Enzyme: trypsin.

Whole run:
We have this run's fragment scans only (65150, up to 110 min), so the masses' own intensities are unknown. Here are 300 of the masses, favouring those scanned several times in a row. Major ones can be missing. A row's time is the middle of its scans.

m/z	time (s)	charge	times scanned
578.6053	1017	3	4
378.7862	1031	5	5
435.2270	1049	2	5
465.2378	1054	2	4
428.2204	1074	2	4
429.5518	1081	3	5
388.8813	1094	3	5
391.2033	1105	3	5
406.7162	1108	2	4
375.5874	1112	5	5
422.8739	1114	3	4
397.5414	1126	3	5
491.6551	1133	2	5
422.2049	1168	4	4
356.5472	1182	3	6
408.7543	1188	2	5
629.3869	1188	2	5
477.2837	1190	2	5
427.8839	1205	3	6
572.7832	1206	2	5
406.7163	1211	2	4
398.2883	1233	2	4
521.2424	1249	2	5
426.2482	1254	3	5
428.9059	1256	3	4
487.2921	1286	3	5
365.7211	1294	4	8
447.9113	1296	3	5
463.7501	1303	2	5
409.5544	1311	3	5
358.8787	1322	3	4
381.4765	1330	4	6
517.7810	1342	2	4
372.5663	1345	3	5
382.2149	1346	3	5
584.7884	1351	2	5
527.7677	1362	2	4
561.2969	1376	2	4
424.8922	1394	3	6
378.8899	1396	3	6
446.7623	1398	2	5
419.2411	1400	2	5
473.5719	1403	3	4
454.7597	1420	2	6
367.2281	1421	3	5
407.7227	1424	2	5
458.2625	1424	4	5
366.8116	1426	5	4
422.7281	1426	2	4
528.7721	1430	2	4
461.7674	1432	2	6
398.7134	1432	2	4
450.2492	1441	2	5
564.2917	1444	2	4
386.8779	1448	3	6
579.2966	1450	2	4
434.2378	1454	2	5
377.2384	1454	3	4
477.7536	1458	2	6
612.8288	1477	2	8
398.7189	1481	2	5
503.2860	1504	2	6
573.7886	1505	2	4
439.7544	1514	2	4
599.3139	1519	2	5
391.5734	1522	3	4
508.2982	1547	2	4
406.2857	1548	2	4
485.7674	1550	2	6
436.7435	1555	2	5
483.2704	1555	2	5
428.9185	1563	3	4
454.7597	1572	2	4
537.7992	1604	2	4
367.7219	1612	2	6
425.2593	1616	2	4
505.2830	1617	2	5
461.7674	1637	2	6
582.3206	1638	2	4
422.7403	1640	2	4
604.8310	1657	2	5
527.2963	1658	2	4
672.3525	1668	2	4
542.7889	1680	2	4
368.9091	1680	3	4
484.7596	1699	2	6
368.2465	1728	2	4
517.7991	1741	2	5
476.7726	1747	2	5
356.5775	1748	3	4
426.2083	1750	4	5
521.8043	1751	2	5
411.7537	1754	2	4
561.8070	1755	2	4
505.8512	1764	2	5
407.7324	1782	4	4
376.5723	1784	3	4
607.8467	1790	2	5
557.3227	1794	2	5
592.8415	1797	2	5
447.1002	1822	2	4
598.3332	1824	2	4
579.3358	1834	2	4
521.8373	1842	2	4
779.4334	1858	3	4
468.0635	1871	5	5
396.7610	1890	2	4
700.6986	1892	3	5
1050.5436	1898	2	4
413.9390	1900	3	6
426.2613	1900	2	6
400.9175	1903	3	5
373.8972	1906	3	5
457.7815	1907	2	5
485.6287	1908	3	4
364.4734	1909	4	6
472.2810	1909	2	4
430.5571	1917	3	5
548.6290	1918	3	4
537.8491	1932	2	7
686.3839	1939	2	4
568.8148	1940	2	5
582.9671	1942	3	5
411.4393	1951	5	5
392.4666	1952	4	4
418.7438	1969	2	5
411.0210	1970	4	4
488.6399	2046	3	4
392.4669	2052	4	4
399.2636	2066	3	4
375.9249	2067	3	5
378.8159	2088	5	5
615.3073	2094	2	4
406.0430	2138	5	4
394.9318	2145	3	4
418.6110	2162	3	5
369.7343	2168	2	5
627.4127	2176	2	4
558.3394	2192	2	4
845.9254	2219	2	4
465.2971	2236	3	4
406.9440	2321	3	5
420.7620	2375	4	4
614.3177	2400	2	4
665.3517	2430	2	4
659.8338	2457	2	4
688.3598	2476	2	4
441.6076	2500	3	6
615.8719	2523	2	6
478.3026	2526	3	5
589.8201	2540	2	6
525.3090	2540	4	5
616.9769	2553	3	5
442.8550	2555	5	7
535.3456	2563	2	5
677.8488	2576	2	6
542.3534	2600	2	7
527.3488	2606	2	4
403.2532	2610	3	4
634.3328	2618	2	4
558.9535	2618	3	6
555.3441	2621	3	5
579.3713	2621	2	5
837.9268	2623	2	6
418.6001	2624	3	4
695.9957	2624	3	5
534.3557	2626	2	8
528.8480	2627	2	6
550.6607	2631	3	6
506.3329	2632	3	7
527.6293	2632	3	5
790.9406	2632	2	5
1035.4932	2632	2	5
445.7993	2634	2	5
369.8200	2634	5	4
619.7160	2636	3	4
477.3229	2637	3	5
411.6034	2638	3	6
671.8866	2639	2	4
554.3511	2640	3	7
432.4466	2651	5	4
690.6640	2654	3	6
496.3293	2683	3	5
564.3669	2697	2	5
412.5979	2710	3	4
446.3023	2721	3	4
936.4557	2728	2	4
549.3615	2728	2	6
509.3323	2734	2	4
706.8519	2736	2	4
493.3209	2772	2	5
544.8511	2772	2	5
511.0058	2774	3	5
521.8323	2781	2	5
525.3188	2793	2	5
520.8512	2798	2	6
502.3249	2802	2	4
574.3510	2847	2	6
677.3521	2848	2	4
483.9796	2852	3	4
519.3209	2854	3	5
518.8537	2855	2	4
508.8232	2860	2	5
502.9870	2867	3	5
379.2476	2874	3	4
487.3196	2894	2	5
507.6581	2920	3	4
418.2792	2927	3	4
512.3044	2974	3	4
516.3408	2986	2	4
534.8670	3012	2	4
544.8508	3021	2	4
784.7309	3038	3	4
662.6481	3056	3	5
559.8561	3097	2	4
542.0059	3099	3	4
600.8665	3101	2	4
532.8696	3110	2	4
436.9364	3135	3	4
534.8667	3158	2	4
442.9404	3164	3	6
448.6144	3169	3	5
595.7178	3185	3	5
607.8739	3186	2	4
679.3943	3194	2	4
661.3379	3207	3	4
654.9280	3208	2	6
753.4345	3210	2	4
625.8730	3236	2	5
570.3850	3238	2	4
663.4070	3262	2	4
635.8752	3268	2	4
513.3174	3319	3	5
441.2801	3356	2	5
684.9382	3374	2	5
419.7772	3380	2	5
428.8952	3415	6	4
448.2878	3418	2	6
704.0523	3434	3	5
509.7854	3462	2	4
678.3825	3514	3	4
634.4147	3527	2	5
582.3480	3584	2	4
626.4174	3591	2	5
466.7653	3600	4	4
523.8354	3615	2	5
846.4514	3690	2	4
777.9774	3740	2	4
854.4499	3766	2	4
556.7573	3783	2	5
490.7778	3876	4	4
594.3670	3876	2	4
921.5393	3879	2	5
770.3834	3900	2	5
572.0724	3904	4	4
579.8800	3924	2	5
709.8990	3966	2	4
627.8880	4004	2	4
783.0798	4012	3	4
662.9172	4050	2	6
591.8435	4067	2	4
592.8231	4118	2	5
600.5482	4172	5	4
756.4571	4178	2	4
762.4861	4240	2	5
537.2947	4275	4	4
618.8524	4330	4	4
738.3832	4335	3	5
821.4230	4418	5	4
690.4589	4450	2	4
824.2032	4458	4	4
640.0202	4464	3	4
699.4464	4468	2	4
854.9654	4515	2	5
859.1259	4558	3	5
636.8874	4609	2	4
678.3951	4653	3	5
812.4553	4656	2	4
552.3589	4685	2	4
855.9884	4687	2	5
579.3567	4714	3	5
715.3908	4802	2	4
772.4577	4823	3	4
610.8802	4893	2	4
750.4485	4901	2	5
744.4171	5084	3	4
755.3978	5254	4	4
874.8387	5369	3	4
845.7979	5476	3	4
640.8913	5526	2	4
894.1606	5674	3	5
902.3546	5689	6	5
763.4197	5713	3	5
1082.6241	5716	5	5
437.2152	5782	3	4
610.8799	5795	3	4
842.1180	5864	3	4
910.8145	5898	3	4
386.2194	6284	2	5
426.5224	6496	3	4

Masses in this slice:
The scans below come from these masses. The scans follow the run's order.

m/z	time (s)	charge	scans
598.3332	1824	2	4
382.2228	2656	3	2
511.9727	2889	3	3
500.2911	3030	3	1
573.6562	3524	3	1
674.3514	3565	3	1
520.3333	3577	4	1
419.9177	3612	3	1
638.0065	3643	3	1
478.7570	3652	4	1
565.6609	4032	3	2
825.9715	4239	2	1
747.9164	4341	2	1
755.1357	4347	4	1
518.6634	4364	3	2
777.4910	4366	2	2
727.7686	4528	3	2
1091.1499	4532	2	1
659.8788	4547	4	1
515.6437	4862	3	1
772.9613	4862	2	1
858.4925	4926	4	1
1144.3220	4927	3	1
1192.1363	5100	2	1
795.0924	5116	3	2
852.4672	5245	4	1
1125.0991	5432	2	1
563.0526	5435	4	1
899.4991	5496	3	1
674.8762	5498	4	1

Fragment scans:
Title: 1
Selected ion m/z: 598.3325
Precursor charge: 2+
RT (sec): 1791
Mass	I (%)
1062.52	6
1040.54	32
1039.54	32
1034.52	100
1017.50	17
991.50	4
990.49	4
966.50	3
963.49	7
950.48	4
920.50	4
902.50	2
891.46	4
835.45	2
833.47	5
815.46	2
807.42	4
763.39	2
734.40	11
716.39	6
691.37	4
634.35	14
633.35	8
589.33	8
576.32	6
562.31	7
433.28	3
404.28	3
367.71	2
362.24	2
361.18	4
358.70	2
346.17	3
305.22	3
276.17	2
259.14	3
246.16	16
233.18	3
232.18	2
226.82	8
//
Top candidate: (tmtpro)-GAEATVSTR
How sure: confident, 99%
Fragment matches:
259.14 → y2-17
276.17 → y2
305.22 → whole tag
346.17 → y3-17
362.24 → b1
433.28 → b2
562.31 → b3
589.33 → parent-18^2
633.35 → b4
634.35 → y6
716.39 → b5-18
734.40 → b5
763.39 → y7
815.46 → b6-18
833.47 → b6
902.50 → b7-18
920.50 → b7

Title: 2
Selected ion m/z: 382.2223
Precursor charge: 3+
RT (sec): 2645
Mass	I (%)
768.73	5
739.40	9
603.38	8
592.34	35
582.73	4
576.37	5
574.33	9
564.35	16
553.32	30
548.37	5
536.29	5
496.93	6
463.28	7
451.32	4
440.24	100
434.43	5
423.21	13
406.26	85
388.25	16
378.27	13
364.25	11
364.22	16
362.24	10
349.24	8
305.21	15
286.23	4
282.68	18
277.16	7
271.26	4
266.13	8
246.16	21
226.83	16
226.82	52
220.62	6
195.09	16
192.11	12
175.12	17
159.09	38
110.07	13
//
Top candidate: (tmtpro)-TWLGHAR
How sure: confident, 99%
Fragment matches:
110.07 → H immonium
159.09 → W immonium
175.12 → y1
192.11 → y3^2
195.09 → internal-GH
220.62 → y4^2
246.16 → y2
266.13 → internal-GHA
277.16 → y5^2
305.21 → whole tag
378.27 → a1
406.26 → b1
423.21 → y4-17
440.24 → y4
536.29 → y5-17
553.32 → y5
564.35 → a2
574.33 → b2-18
592.34 → b2
739.40 → y6

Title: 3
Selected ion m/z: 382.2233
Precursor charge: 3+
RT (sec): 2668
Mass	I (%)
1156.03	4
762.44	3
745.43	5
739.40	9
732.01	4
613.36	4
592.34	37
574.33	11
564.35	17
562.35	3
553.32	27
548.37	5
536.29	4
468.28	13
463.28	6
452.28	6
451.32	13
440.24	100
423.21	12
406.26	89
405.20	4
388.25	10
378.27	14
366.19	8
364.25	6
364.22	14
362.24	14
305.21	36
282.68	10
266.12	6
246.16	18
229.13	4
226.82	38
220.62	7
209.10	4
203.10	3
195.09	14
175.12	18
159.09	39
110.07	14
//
The same precursor as scan 2 and at about the same time. Recurring here: that scan's b1, b2, y1, y2, y4, y4^2, y5 and y6.
Top candidate: (tmtpro)-TWLGHAR
How sure: confident, 99%
Fragment matches:
110.07 → H immonium
159.09 → W immonium
175.12 → y1
195.09 → internal-GH
209.10 → internal-HA
220.62 → y4^2
229.13 → y2-17
246.16 → y2
266.12 → internal-GHA
305.21 → whole tag
366.19 → y3-17
378.27 → a1
406.26 → b1
423.21 → y4-17
440.24 → y4
536.29 → y5-17
553.32 → y5
564.35 → a2
574.33 → b2-18
592.34 → b2
739.40 → y6
762.44 → b4

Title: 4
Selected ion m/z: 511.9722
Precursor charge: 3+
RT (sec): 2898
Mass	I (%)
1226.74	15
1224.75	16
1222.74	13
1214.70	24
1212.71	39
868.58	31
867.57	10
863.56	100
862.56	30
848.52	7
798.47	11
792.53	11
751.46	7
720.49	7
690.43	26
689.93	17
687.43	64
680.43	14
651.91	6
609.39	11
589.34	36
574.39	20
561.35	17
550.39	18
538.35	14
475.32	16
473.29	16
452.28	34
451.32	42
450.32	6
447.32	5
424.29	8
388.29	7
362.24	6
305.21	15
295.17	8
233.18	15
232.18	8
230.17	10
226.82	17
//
Top candidate: (tmtpro)-FHPPAAASK(tmtpro)
How sure: confident, 99%
Fragment matches:
295.17 → b2^2
305.21 → whole tag
424.29 → a1
451.32 → y1
452.28 → b1
473.29 → y7^2
538.35 → y2
561.35 → a2
589.34 → b2
609.39 → y3
680.43 → y4
751.46 → y5
848.52 → y6

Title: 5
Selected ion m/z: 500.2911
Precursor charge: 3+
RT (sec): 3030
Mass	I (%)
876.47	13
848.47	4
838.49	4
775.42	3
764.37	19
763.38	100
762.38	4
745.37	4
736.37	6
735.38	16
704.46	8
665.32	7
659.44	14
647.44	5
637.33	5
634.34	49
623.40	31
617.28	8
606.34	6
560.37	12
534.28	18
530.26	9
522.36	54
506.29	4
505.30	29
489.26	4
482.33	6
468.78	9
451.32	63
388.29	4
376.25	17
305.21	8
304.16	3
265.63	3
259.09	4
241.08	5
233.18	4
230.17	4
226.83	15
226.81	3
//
Top candidate: (tmtpro)-AEEELTAK(tmtpro)
How sure: confident, 99%
Fragment matches:
241.08 → internal-EE-18
259.09 → internal-EE
305.21 → whole tag
376.25 → b1
451.32 → y1
505.30 → b2
522.36 → y2
606.34 → a3
623.40 → y3
634.34 → b3
735.38 → a4
745.37 → b4-18
763.38 → b4
848.47 → a5
876.47 → b5

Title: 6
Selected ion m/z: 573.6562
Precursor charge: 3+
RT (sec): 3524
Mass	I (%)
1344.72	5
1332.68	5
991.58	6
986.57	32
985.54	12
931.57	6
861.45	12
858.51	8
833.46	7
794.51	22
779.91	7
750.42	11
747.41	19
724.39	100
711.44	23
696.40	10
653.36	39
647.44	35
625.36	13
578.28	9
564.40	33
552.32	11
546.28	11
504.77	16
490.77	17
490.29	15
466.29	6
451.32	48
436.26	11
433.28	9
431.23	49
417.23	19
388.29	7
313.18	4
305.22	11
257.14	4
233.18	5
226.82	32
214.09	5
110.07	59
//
Top candidate: (tmtpro)-QGYAHFM(ox)LK(tmtpro)
How sure: confident, 99%
Fragment matches:
110.07 → H immonium
305.22 → whole tag
431.23 → b5^2
433.28 → b1
451.32 → y1
490.29 → b2
504.77 → b6^2
552.32 → parent-64^3
564.40 → y2
578.28 → b7^2
625.36 → a3
647.44 → y3-64
653.36 → b3
696.40 → a4
711.44 → y3
724.39 → b4
794.51 → y4-64
833.46 → a5
858.51 → y4
861.45 → b5
931.57 → y5-64

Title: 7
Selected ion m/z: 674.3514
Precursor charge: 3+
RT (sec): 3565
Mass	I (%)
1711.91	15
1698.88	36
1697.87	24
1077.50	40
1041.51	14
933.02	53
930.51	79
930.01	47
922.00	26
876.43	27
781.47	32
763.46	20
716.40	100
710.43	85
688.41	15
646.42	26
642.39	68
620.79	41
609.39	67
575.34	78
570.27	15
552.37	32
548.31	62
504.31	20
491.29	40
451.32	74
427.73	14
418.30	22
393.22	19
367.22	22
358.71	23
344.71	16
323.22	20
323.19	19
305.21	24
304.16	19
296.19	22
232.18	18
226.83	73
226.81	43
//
Top candidate: (tmtpro)-WGPAC(cam)SNYATGTK(tmtpro)
How sure: confident, 99%
Fragment matches:
296.19 → y3-18^2
305.21 → whole tag
451.32 → y1
491.29 → b1
548.31 → b2
552.37 → y2
609.39 → y3
688.41 → a4
710.43 → y4
716.40 → b4
763.46 → y5-18
781.47 → y5
876.43 → b5
1077.50 → b7

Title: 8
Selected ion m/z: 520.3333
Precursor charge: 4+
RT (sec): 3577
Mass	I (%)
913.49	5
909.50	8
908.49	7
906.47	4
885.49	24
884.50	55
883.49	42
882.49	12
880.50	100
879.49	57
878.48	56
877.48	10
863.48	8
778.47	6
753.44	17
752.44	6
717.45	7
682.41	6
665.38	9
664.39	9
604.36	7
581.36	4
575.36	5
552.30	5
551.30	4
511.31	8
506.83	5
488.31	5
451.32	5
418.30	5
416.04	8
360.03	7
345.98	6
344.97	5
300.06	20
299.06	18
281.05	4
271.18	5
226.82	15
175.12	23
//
Top candidate: (tmtpro)-EGILLVHEK(tmtpro)K(tmtpro)
How sure: fairly confident, 90%
Fragment matches:
451.32 → y1
506.83 → y3^2
575.36 → y4^2
604.36 → b3
717.45 → b4

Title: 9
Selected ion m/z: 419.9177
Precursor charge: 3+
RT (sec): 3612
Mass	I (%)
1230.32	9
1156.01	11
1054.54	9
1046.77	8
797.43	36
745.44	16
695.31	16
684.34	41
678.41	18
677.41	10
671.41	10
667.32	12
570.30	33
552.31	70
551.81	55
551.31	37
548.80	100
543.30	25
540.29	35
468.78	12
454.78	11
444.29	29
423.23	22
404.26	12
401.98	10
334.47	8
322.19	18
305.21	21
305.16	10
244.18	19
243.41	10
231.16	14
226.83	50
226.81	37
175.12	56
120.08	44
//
Top candidate: (tmtpro)-RINFTFR
How sure: confident, 99%
Fragment matches:
120.08 → F immonium
175.12 → y1
231.16 → b1^2
305.16 → y2-17
305.21 → whole tag
322.19 → y2
423.23 → y3
468.78 → b5^2
570.30 → y4
667.32 → y5-17
671.41 → b3-17
684.34 → y5
797.43 → y6

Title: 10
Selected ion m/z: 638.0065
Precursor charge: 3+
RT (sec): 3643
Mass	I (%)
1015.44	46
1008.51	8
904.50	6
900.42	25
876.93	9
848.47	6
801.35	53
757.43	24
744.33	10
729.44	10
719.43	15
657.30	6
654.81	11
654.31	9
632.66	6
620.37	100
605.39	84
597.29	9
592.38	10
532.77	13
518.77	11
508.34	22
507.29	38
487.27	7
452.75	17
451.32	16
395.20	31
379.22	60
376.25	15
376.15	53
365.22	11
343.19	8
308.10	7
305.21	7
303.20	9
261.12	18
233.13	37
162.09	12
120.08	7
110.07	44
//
Top candidate: (tmtpro)-AMLHFC(cam)ENPGK(tmtpro)
How sure: confident, 99%
Fragment matches:
110.07 → H immonium
120.08 → F immonium
303.20 → y3^2
305.21 → whole tag
308.10 → internal-FC(cam)
376.25 → b1
379.22 → b4^2
451.32 → y1
452.75 → b5^2
507.29 → b2
508.34 → y2
532.77 → b6^2
592.38 → a3
597.29 → b7^2
605.39 → y3
620.37 → b3
654.31 → b8^2
654.81 → b8^2+i
719.43 → y4
729.44 → a4
757.43 → b4
848.47 → y5
904.50 → b5
1008.51 → y6

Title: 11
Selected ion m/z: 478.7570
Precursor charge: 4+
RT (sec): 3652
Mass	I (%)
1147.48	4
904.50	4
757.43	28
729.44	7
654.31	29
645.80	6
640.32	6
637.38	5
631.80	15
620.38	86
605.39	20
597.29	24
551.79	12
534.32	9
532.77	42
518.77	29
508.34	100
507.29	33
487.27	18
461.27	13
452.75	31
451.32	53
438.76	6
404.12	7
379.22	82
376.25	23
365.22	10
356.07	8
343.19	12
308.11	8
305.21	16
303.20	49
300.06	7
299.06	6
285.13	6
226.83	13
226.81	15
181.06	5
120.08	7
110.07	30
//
The same neutral mass as scan 10, in a different charge state and at about the same time. Shared peaks include scan 10's b5^2, b6^2, b7^2, b8^2, y1, y2, y3 and y3^2.
Top candidate: (tmtpro)-AMLHFC(cam)ENPGK(tmtpro)
How sure: confident, 99%
Fragment matches:
110.07 → H immonium
120.08 → F immonium
285.13 → internal-HF
303.20 → y3^2
305.21 → whole tag
308.11 → internal-FC(cam)
376.25 → b1
379.22 → b4^2
404.12 → internal-C(cam)EN
451.32 → y1
452.75 → b5^2
507.29 → b2
508.34 → y2
532.77 → b6^2
597.29 → b7^2
605.39 → y3
620.38 → b3
645.80 → b8-17^2
654.31 → b8^2
729.44 → a4
757.43 → b4
904.50 → b5

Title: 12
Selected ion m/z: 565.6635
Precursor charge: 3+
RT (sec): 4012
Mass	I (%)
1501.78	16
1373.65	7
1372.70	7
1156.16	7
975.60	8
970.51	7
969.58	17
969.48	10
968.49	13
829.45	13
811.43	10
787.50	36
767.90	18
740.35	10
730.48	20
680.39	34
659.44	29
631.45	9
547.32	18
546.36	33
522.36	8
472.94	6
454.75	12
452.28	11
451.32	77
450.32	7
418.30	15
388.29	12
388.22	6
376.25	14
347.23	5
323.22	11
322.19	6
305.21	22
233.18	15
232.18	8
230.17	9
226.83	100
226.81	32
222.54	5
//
Top candidate: (tmtpro)-ALGLAGPMNN(deam)K(tmtpro)
How sure: fairly confident, 85%
Runners-up: (tmtpro)-ALGLAGPMN(deam)NK(tmtpro) - doubtful, 10%
Fragment matches (best match):
305.21 → whole tag
376.25 → b1
451.32 → y1
454.75 → y5^2
546.36 → b3
631.45 → a4
659.44 → b4
680.39 → y3
730.48 → b5
787.50 → b6
811.43 → y4

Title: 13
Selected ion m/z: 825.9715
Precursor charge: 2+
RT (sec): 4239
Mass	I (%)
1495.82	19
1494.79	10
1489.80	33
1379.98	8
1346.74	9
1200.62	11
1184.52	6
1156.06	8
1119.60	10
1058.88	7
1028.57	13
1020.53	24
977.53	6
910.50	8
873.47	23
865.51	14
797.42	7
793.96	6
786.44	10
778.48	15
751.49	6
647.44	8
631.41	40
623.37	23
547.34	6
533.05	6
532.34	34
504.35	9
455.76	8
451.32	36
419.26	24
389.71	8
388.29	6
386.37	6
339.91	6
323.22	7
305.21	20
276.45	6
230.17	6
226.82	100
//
Top candidate: (tmtpro)-NLVFSYGDK(tmtpro)
How sure: confident, 99%
Fragment matches:
305.21 → whole tag
419.26 → b1
451.32 → y1
504.35 → a2
532.34 → b2
623.37 → y3
631.41 → b3
778.48 → b4
786.44 → y4
865.51 → b5
873.47 → y5
1020.53 → y6
1028.57 → b6
1119.60 → y7
1200.62 → b8

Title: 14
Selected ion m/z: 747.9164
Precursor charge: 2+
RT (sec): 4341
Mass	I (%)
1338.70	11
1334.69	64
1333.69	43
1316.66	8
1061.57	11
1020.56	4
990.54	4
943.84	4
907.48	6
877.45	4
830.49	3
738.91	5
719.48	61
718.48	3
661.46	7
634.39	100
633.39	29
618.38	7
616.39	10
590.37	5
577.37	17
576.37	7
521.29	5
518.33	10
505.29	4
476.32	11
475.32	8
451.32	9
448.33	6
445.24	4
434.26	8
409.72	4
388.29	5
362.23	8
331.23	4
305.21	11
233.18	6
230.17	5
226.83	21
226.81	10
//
Top candidate: (tmtpro)-EALMSALAQTR
How sure: fairly confident, 90%
Fragment matches:
305.21 → whole tag
434.26 → b1
505.29 → b2
618.38 → b3
738.91 → parent-18^2
877.45 → y8
907.48 → b6
990.54 → y9
1020.56 → b7
1061.57 → y10

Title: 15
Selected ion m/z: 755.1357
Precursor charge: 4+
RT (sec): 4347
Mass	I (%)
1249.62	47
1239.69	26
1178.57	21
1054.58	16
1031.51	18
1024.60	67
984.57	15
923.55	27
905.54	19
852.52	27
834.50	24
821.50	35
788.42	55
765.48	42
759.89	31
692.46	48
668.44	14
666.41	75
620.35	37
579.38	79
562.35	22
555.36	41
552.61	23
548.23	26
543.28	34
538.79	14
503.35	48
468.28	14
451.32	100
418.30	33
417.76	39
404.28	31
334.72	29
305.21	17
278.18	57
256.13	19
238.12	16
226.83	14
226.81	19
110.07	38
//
Top candidate: (tmtpro)-IHLFM(ox)GGVGNDGHIAFNEPASSLASR
How sure: fairly confident, 90%
Fragment matches:
110.07 → H immonium
238.12 → internal-PAS-18
256.13 → internal-PAS
278.18 → b2^2
305.21 → whole tag
334.72 → b3^2
418.30 → b1
538.79 → b7^2
552.61 → b13^3
555.36 → b2
668.44 → b3
759.89 → b12^2
788.42 → y8
1031.51 → y10
1178.57 → y11
1249.62 → y12
Apparently also in the isolation window: (tmtpro)-VVYVSATPGTYELQK(tmtpro)/3 at m/z 755.10, with y1 451.32, b2 503.35, y2 579.38, b3 666.41, y3 692.46, b4 765.48, y4 821.50, b5 852.52, b6 923.55, y5 984.57, b7 1024.60, y8 1239.69

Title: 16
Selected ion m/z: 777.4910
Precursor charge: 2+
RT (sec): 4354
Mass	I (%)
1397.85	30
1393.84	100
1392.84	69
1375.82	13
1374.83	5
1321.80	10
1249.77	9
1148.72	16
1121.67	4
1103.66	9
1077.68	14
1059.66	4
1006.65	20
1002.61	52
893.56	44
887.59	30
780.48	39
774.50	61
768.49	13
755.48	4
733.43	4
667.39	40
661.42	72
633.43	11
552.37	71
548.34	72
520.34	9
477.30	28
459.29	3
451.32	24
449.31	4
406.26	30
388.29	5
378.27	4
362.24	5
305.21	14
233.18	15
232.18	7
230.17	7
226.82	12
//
Top candidate: (tmtpro)-TAAILLDTK(tmtpro)
How sure: confident, 99%
Fragment matches:
305.21 → whole tag
378.27 → a1
406.26 → b1
449.31 → a2
451.32 → y1
459.29 → b2-18
477.30 → b2
520.34 → a3
548.34 → b3
552.37 → y2
633.43 → a4
661.42 → b4
667.39 → y3
768.49 → parent-18^2
774.50 → b5
780.48 → y4
887.59 → b6
893.56 → y5
1002.61 → b7
1006.65 → y6
1077.68 → y7
1103.66 → b8
1148.72 → y8

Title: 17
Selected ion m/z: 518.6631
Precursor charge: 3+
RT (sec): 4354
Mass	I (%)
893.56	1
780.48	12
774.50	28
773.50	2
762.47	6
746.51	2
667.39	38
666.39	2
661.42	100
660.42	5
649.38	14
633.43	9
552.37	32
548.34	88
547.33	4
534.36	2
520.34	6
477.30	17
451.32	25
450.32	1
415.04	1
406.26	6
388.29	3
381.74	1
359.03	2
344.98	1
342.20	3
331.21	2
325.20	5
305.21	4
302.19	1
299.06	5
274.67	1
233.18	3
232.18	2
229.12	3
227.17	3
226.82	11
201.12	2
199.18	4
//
The same neutral mass as scan 16, at another charge and at about the same time. Shared peaks include scan 16's b3, b4, b5, y1, y2, y3, y4 and y5.
Top candidate: (tmtpro)-TAAILLDTK(tmtpro)
How sure: confident, 99%
Fragment matches:
199.18 → internal-IL-28
201.12 → internal-LD-28
227.17 → internal-IL
229.12 → internal-LD
305.21 → whole tag
325.20 → y3-18^2
342.20 → internal-LLD
381.74 → y4-18^2
406.26 → b1
451.32 → y1
477.30 → b2
520.34 → a3
534.36 → y2-18
548.34 → b3
552.37 → y2
633.43 → a4
649.38 → y3-18
661.42 → b4
667.39 → y3
746.51 → a5
762.47 → y4-18
774.50 → b5
780.48 → y4
893.56 → y5

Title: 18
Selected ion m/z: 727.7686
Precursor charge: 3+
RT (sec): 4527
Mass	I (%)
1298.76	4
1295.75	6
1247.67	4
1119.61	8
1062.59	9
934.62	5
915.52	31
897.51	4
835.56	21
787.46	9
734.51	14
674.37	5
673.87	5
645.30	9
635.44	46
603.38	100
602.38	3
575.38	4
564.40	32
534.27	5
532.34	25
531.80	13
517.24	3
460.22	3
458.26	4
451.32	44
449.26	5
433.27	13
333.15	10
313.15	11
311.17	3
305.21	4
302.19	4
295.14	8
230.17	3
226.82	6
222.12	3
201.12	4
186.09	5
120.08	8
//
Top candidate: (tmtpro)-QVAPSQFGQVTVALK(tmtpro)
How sure: confident, 99%
Fragment matches:
120.08 → F immonium
186.09 → internal-GQ
201.12 → internal-VT
295.14 → internal-PSQ-18
305.21 → whole tag
313.15 → internal-PSQ
333.15 → internal-QFG
433.27 → b1
451.32 → y1
460.22 → internal-PSQF
517.24 → internal-PSQFG
532.34 → b2
564.40 → y2
575.38 → a3
603.38 → b3
635.44 → y3
645.30 → internal-PSQFGQ
734.51 → y4
787.46 → b5
835.56 → y5
897.51 → b6-18
915.52 → b6
934.62 → y6
1062.59 → b7
1119.61 → b8
1247.67 → b9

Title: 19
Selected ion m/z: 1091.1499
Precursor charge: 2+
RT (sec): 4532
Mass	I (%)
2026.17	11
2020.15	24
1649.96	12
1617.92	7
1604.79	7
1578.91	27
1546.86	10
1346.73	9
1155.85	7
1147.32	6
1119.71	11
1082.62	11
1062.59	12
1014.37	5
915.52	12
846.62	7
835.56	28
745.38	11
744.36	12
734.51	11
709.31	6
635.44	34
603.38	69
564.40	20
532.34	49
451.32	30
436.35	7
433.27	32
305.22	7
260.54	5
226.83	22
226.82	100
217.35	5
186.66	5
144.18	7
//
Same neutral mass as scan 18, in a different charge state and at about the same time. Shared peaks include that scan's b3, b6, b7, y1, y2, y3, y4 and y5.
Top candidate: (tmtpro)-QVAPSQFGQVTVALK(tmtpro)
How sure: confident, 99%
Fragment matches:
305.22 → whole tag
433.27 → b1
451.32 → y1
532.34 → b2
564.40 → y2
603.38 → b3
635.44 → y3
734.51 → y4
835.56 → y5
915.52 → b6
1062.59 → b7
1082.62 → parent-17^2
1119.71 → y8
1346.73 → b10
1546.86 → b12
1578.91 → y12
1617.92 → b13
1649.96 → y13

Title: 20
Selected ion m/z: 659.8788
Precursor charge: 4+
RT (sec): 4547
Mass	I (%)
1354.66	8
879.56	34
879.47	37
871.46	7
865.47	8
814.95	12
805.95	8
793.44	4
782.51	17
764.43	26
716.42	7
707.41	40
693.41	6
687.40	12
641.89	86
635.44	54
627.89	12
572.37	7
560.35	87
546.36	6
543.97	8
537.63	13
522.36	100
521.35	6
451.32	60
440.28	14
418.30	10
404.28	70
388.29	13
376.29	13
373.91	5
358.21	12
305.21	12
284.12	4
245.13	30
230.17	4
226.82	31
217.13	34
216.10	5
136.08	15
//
Top candidate: (tmtpro)-VPADK(tmtpro)YMNTEPFLAK(tmtpro)
How sure: confident, 99%
Fragment matches:
136.08 → Y immonium
216.10 → internal-NT
217.13 → internal-PF-28
245.13 → internal-PF
284.12 → internal-PAD
305.21 → whole tag
358.21 → internal-PFL
376.29 → a1
404.28 → b1
440.28 → y5^2
451.32 → y1
522.36 → y2
560.35 → b5^2
572.37 → b3
635.44 → y3
641.89 → b6^2
687.40 → b4
707.41 → b7^2
716.42 → internal-PADK(tmtpro)
764.43 → b8^2
782.51 → y4
805.95 → b9-18^2
814.95 → b9^2
879.47 → b10^2
879.56 → y5

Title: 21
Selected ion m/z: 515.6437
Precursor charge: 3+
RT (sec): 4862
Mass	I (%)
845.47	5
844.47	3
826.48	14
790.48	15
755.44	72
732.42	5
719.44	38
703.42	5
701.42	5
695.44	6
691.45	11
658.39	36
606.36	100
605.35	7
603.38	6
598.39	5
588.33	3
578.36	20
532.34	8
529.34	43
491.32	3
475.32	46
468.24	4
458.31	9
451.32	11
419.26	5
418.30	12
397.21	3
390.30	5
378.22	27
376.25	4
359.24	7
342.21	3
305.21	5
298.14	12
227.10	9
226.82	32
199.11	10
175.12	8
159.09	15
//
Top candidate: (tmtpro)-IGMIAPEAVALR
How sure: confident, 99%
Fragment matches:
175.12 → y1
199.11 → internal-PE-28
227.10 → internal-PE
298.14 → internal-APE
305.21 → whole tag
342.21 → y3-17
359.24 → y3
378.22 → y7^2
390.30 → a1
397.21 → internal-PEAV
418.30 → b1
458.31 → y4
468.24 → internal-PEAVA
475.32 → b2
529.34 → y5
578.36 → a3
606.36 → b3
658.39 → y6
691.45 → a4
719.44 → b4
755.44 → y7
790.48 → b5
826.48 → y8

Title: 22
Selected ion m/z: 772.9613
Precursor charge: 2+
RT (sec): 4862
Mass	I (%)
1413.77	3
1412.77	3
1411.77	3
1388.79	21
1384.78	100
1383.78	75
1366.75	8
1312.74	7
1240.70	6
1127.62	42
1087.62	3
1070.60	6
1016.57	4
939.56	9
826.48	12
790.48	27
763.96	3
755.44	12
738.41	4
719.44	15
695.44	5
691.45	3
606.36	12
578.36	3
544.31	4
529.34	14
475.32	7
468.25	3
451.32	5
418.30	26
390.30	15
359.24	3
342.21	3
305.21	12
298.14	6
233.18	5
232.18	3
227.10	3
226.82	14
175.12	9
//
The same neutral mass as scan 21, in a different charge state and at about the same time. Recurring here: scan 21's b3, b4, b5, y1, y3, y5, y7 and y8.
Top candidate: (tmtpro)-IGMIAPEAVALR
How sure: confident, 99%
Fragment matches:
175.12 → y1
227.10 → internal-PE
298.14 → internal-APE
305.21 → whole tag
342.21 → y3-17
359.24 → y3
390.30 → a1
418.30 → b1
468.25 → internal-PEAVA
475.32 → b2
529.34 → y5
578.36 → a3
606.36 → b3
691.45 → a4
719.44 → b4
738.41 → y7-17
755.44 → y7
763.96 → parent-18^2
790.48 → b5
826.48 → y8
939.56 → y9
1016.57 → b7
1070.60 → y10
1087.62 → b8
1127.62 → y11

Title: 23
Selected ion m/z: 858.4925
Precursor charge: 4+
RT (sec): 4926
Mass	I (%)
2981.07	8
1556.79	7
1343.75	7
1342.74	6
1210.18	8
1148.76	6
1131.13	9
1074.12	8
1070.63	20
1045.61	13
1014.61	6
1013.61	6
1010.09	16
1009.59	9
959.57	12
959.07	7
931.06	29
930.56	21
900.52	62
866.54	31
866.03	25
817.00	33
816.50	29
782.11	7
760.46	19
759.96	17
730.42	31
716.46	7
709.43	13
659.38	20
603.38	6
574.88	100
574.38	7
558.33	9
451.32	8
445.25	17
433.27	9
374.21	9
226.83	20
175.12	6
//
Top candidate: (tmtpro)-QGLLK(tmtpro)PGDTIVEGTAGNTGIGLATLAAQR
How sure: confident, 99%
Fragment matches:
175.12 → y1
374.21 → y3
433.27 → b1
445.25 → y4
558.33 → y5
574.88 → b5^2
603.38 → b3
659.38 → y6
709.43 → b8^2
716.46 → b4
730.42 → y7
759.96 → b9^2
760.46 → b9^2+i
816.50 → b10^2
817.00 → b10^2+i
866.03 → b11^2
866.54 → b11^2+i
900.52 → y9
930.56 → b12^2
931.06 → b12^2+i
959.07 → b13^2
959.57 → b13^2+i
1009.59 → b14^2
1010.09 → b14^2+i
1013.61 → y10
1014.61 → y10+i
1070.63 → y11
1148.76 → b5
1342.74 → y14
1343.75 → y14+i

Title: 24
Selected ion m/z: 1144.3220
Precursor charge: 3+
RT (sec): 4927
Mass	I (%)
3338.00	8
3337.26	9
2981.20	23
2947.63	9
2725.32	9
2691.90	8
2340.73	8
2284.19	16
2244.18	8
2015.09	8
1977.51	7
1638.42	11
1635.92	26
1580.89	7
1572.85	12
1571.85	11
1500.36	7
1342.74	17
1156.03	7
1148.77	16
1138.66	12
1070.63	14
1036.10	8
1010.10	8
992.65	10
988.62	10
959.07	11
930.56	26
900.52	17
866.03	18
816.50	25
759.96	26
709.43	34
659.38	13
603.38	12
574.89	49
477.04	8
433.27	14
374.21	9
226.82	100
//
Same neutral mass as scan 23, in a different charge state and at about the same time. Recurring here: scan 23's b11^2, b12^2, b13^2, y3, y6, y9, y11 and y14.
Top candidate: (tmtpro)-QGLLK(tmtpro)PGDTIVEGTAGNTGIGLATLAAQR
How sure: confident, 99%
Fragment matches:
374.21 → y3
433.27 → b1
574.89 → b5^2
603.38 → b3
659.38 → y6
709.43 → b8^2
759.96 → b9^2
816.50 → b10^2
866.03 → b11^2
900.52 → y9
930.56 → b12^2
959.07 → b13^2
1036.10 → b15-18^2
1070.63 → y11
1138.66 → parent-17^3
1148.77 → b5
1342.74 → y14
1571.85 → y17
1572.85 → y17+i

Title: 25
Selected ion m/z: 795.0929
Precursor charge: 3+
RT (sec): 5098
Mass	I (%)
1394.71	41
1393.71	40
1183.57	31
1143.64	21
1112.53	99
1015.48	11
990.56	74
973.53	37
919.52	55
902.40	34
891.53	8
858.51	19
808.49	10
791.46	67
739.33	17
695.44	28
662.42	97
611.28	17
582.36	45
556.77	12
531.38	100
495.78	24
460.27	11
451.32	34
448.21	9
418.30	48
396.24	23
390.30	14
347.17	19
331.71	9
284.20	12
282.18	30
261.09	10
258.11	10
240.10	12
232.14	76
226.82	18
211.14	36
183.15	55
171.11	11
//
Top candidate: (tmtpro)-ILMEQAPIAPIYQYTN(deam)GR
How sure: confident, 99%
Fragment matches:
183.15 → internal-PI-28
211.14 → internal-PI
232.14 → y2
240.10 → internal-EQ-18
258.11 → internal-EQ
261.09 → internal-ME
282.18 → internal-API
347.17 → y3
390.30 → a1
418.30 → b1
448.21 → y4
531.38 → b2
556.77 → y9^2
611.28 → y5
662.42 → b3
739.33 → y6
791.46 → b4
891.53 → a5
902.40 → y7
919.52 → b5
973.53 → b6-17
990.56 → b6
1015.48 → y8
1112.53 → y9
1183.57 → y10
1393.71 → y12
1394.71 → y12+i

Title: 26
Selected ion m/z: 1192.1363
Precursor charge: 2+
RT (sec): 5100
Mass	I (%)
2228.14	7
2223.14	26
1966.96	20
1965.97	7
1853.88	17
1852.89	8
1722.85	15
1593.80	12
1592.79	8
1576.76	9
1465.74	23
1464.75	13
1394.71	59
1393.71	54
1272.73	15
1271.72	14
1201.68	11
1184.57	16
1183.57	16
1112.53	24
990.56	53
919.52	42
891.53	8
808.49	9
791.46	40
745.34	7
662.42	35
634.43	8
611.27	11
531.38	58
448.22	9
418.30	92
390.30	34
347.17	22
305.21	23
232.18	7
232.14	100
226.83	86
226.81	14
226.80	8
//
Same neutral mass as scan 25, in a different charge state and at about the same time. Shared peaks include scan 25's b6, y2, y3, y4, y5, y9, y10 and y12.
Top candidate: (tmtpro)-ILMEQAPIAPIYQYTN(deam)GR
How sure: confident, 99%
Fragment matches:
232.14 → y2
305.21 → whole tag
347.17 → y3
390.30 → a1
418.30 → b1
448.22 → y4
531.38 → b2
611.27 → y5
634.43 → a3
662.42 → b3
791.46 → b4
891.53 → a5
919.52 → b5
990.56 → b6
1112.53 → y9
1183.57 → y10
1184.57 → y10+i
1271.72 → b9
1272.73 → b9+i
1393.71 → y12
1394.71 → y12+i
1464.75 → y13
1592.79 → y14
1593.80 → y14+i
1852.89 → y16
1965.97 → y17

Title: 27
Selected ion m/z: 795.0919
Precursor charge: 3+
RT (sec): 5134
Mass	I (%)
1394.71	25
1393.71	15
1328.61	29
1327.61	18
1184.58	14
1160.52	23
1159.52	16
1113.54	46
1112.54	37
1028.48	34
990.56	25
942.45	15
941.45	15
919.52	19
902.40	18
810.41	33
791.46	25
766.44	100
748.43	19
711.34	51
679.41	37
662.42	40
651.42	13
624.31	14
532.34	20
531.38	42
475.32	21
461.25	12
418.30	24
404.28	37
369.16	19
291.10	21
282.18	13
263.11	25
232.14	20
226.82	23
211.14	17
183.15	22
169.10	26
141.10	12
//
Same precursor as scan 25. Shared peaks include scan 25's b3, b4, b5, b6, y2, y7, y9 and y12.
Top candidate: (tmtpro)-ILMEQAPIAPIYQYTN(deam)GR
How sure: leaning, 80%
Runners-up: (tmtpro)-ILMEQAPIAPIYQ(deam)YTNGR - doubtful, 10%
Fragment matches (best match):
232.14 → y2
282.18 → internal-API
418.30 → b1
531.38 → b2
662.42 → b3
791.46 → b4
902.40 → y7
919.52 → b5
990.56 → b6
1112.54 → y9
1113.54 → y9+i
1393.71 → y12
1394.71 → y12+i

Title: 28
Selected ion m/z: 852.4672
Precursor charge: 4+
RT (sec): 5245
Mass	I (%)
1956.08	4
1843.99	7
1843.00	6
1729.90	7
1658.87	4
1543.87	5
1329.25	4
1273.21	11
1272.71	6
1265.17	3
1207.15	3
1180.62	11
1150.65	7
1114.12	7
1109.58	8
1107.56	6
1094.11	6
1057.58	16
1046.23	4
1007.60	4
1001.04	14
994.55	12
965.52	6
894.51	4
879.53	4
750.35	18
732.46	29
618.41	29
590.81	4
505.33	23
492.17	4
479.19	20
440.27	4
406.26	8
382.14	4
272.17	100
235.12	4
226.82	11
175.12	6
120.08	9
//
Top candidate: (tmtpro)-TVINFDN(deam)AIIAAGSRPIQLPFIPHEDPR
How sure: confident, 99%
Fragment matches:
120.08 → F immonium
175.12 → y1
235.12 → internal-PH
272.17 → y2
382.14 → internal-HED
406.26 → b1
479.19 → internal-PHED
492.17 → internal-NFDN(deam)
505.33 → b2
618.41 → b3
732.46 → b4
750.35 → y6
879.53 → b5
965.52 → y17^2
994.55 → b6
1001.04 → y18^2
1057.58 → y19^2
1094.11 → b18^2
1107.56 → y9
1109.58 → b7
1114.12 → y20^2
1150.65 → b19^2
1180.62 → b8
1207.15 → y22^2
1272.71 → b21^2
1273.21 → b21^2+i
1329.25 → b22^2

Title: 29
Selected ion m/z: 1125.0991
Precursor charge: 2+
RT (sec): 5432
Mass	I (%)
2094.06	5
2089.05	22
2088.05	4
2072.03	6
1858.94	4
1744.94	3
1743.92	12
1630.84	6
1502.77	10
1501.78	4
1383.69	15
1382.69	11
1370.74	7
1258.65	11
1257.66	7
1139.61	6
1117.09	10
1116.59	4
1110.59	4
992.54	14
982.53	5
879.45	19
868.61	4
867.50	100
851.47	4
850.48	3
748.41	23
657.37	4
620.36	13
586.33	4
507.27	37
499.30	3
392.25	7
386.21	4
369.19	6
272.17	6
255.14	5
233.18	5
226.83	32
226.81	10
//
Top candidate: (tmtpro)-SDIQMIFQDPLASLNPR
How sure: confident, 99%
Fragment matches:
255.14 → y2-17
272.17 → y2
369.19 → y3-17
386.21 → y3
392.25 → b1
499.30 → y4
507.27 → b2
586.33 → y5
620.36 → b3
657.37 → y6
748.41 → b4
850.48 → y8-17
867.50 → y8
879.45 → b5
982.53 → y9
992.54 → b6
1110.59 → y10
1116.59 → parent-17^2
1117.09 → parent-17^2+i
1139.61 → b7
1257.66 → y11
1370.74 → y12
1382.69 → b9
1383.69 → b9+i
1501.78 → y13

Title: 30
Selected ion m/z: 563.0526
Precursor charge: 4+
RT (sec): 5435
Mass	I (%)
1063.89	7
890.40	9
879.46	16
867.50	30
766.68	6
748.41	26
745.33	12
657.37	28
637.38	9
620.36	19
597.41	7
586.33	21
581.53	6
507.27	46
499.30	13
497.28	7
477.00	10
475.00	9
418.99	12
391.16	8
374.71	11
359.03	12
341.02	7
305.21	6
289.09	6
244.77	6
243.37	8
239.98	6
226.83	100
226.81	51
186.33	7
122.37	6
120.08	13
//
The same neutral mass as scan 29, at another charge and at about the same time. Shared peaks include scan 29's b2, b3, b4, b5, y4, y5, y6 and y8.
Top candidate: (tmtpro)-SDIQMIFQDPLASLNPR
How sure: confident, 99%
Fragment matches:
120.08 → F immonium
305.21 → whole tag
391.16 → internal-FQD
499.30 → y4
507.27 → b2
586.33 → y5
620.36 → b3
657.37 → y6
748.41 → b4
867.50 → y8
879.46 → b5

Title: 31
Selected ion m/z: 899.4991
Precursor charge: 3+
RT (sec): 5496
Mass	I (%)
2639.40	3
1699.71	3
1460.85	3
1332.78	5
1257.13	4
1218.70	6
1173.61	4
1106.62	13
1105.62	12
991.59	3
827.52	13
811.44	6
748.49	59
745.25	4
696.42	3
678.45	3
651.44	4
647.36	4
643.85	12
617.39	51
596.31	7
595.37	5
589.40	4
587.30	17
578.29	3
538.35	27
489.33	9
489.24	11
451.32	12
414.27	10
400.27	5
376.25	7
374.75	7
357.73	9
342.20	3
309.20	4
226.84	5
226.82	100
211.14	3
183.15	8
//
Top candidate: (tmtpro)-ALQPIYDLLENC(cam)DVPISK(tmtpro)
How sure: confident, 99%
Fragment matches:
183.15 → internal-PI-28
211.14 → internal-PI
342.20 → internal-DLL
374.75 → y4^2
376.25 → b1
451.32 → y1
489.24 → internal-PIYD
489.33 → b2
538.35 → y2
589.40 → a3
617.39 → b3
651.44 → y3
748.49 → y4
827.52 → b5
1105.62 → b7
1106.62 → b7+i
1218.70 → b8

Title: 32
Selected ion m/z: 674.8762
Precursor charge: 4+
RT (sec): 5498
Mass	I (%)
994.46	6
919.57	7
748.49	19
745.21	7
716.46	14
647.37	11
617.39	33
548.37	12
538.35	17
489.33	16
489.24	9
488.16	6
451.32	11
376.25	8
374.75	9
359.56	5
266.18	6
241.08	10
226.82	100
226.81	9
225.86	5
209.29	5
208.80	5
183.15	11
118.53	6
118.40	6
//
The same neutral mass as scan 31, in a different charge state and at about the same time. The peaks in common include that scan's b1, b2, b3, y1, y2, y4 and y4^2.
Top candidate: (tmtpro)-ALQPIYDLLENC(cam)DVPISK(tmtpro)
How sure: fairly confident, 90%
Fragment matches:
374.75 → y4^2
376.25 → b1
451.32 → y1
489.24 → internal-PIYD
489.33 → b2
538.35 → y2
617.39 → b3
748.49 → y4

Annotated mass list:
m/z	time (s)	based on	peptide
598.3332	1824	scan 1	(tmtpro)-GAEATVSTR
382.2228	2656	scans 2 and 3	(tmtpro)-TWLGHAR
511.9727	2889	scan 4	(tmtpro)-FHPPAAASK(tmtpro)
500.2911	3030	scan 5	(tmtpro)-AEEELTAK(tmtpro)
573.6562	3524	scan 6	(tmtpro)-QGYAHFM(ox)LK(tmtpro)
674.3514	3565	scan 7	(tmtpro)-WGPAC(cam)SNYATGTK(tmtpro)
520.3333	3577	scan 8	(tmtpro)-EGILLVHEK(tmtpro)K(tmtpro)
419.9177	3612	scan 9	(tmtpro)-RINFTFR
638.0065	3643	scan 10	(tmtpro)-AMLHFC(cam)ENPGK(tmtpro)
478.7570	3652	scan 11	(tmtpro)-AMLHFC(cam)ENPGK(tmtpro)
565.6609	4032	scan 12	(tmtpro)-ALGLAGPMNN(deam)K(tmtpro) (site uncertain)
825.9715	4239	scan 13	(tmtpro)-NLVFSYGDK(tmtpro)
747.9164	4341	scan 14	(tmtpro)-EALMSALAQTR
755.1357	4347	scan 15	(tmtpro)-IHLFM(ox)GGVGNDGHIAFNEPASSLASR
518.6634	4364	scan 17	(tmtpro)-TAAILLDTK(tmtpro)
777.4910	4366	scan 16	(tmtpro)-TAAILLDTK(tmtpro)
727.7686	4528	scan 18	(tmtpro)-QVAPSQFGQVTVALK(tmtpro)
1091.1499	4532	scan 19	(tmtpro)-QVAPSQFGQVTVALK(tmtpro)
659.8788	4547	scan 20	(tmtpro)-VPADK(tmtpro)YMNTEPFLAK(tmtpro)
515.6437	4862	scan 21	(tmtpro)-IGMIAPEAVALR
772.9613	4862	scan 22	(tmtpro)-IGMIAPEAVALR
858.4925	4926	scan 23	(tmtpro)-QGLLK(tmtpro)PGDTIVEGTAGNTGIGLATLAAQR
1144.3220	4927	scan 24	(tmtpro)-QGLLK(tmtpro)PGDTIVEGTAGNTGIGLATLAAQR
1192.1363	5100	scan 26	(tmtpro)-ILMEQAPIAPIYQYTN(deam)GR
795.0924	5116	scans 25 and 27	(tmtpro)-ILMEQAPIAPIYQYTN(deam)GR
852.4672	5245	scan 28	(tmtpro)-TVINFDN(deam)AIIAAGSRPIQLPFIPHEDPR
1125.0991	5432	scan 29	(tmtpro)-SDIQMIFQDPLASLNPR
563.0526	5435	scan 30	(tmtpro)-SDIQMIFQDPLASLNPR
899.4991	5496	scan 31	(tmtpro)-ALQPIYDLLENC(cam)DVPISK(tmtpro)
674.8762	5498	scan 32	(tmtpro)-ALQPIYDLLENC(cam)DVPISK(tmtpro)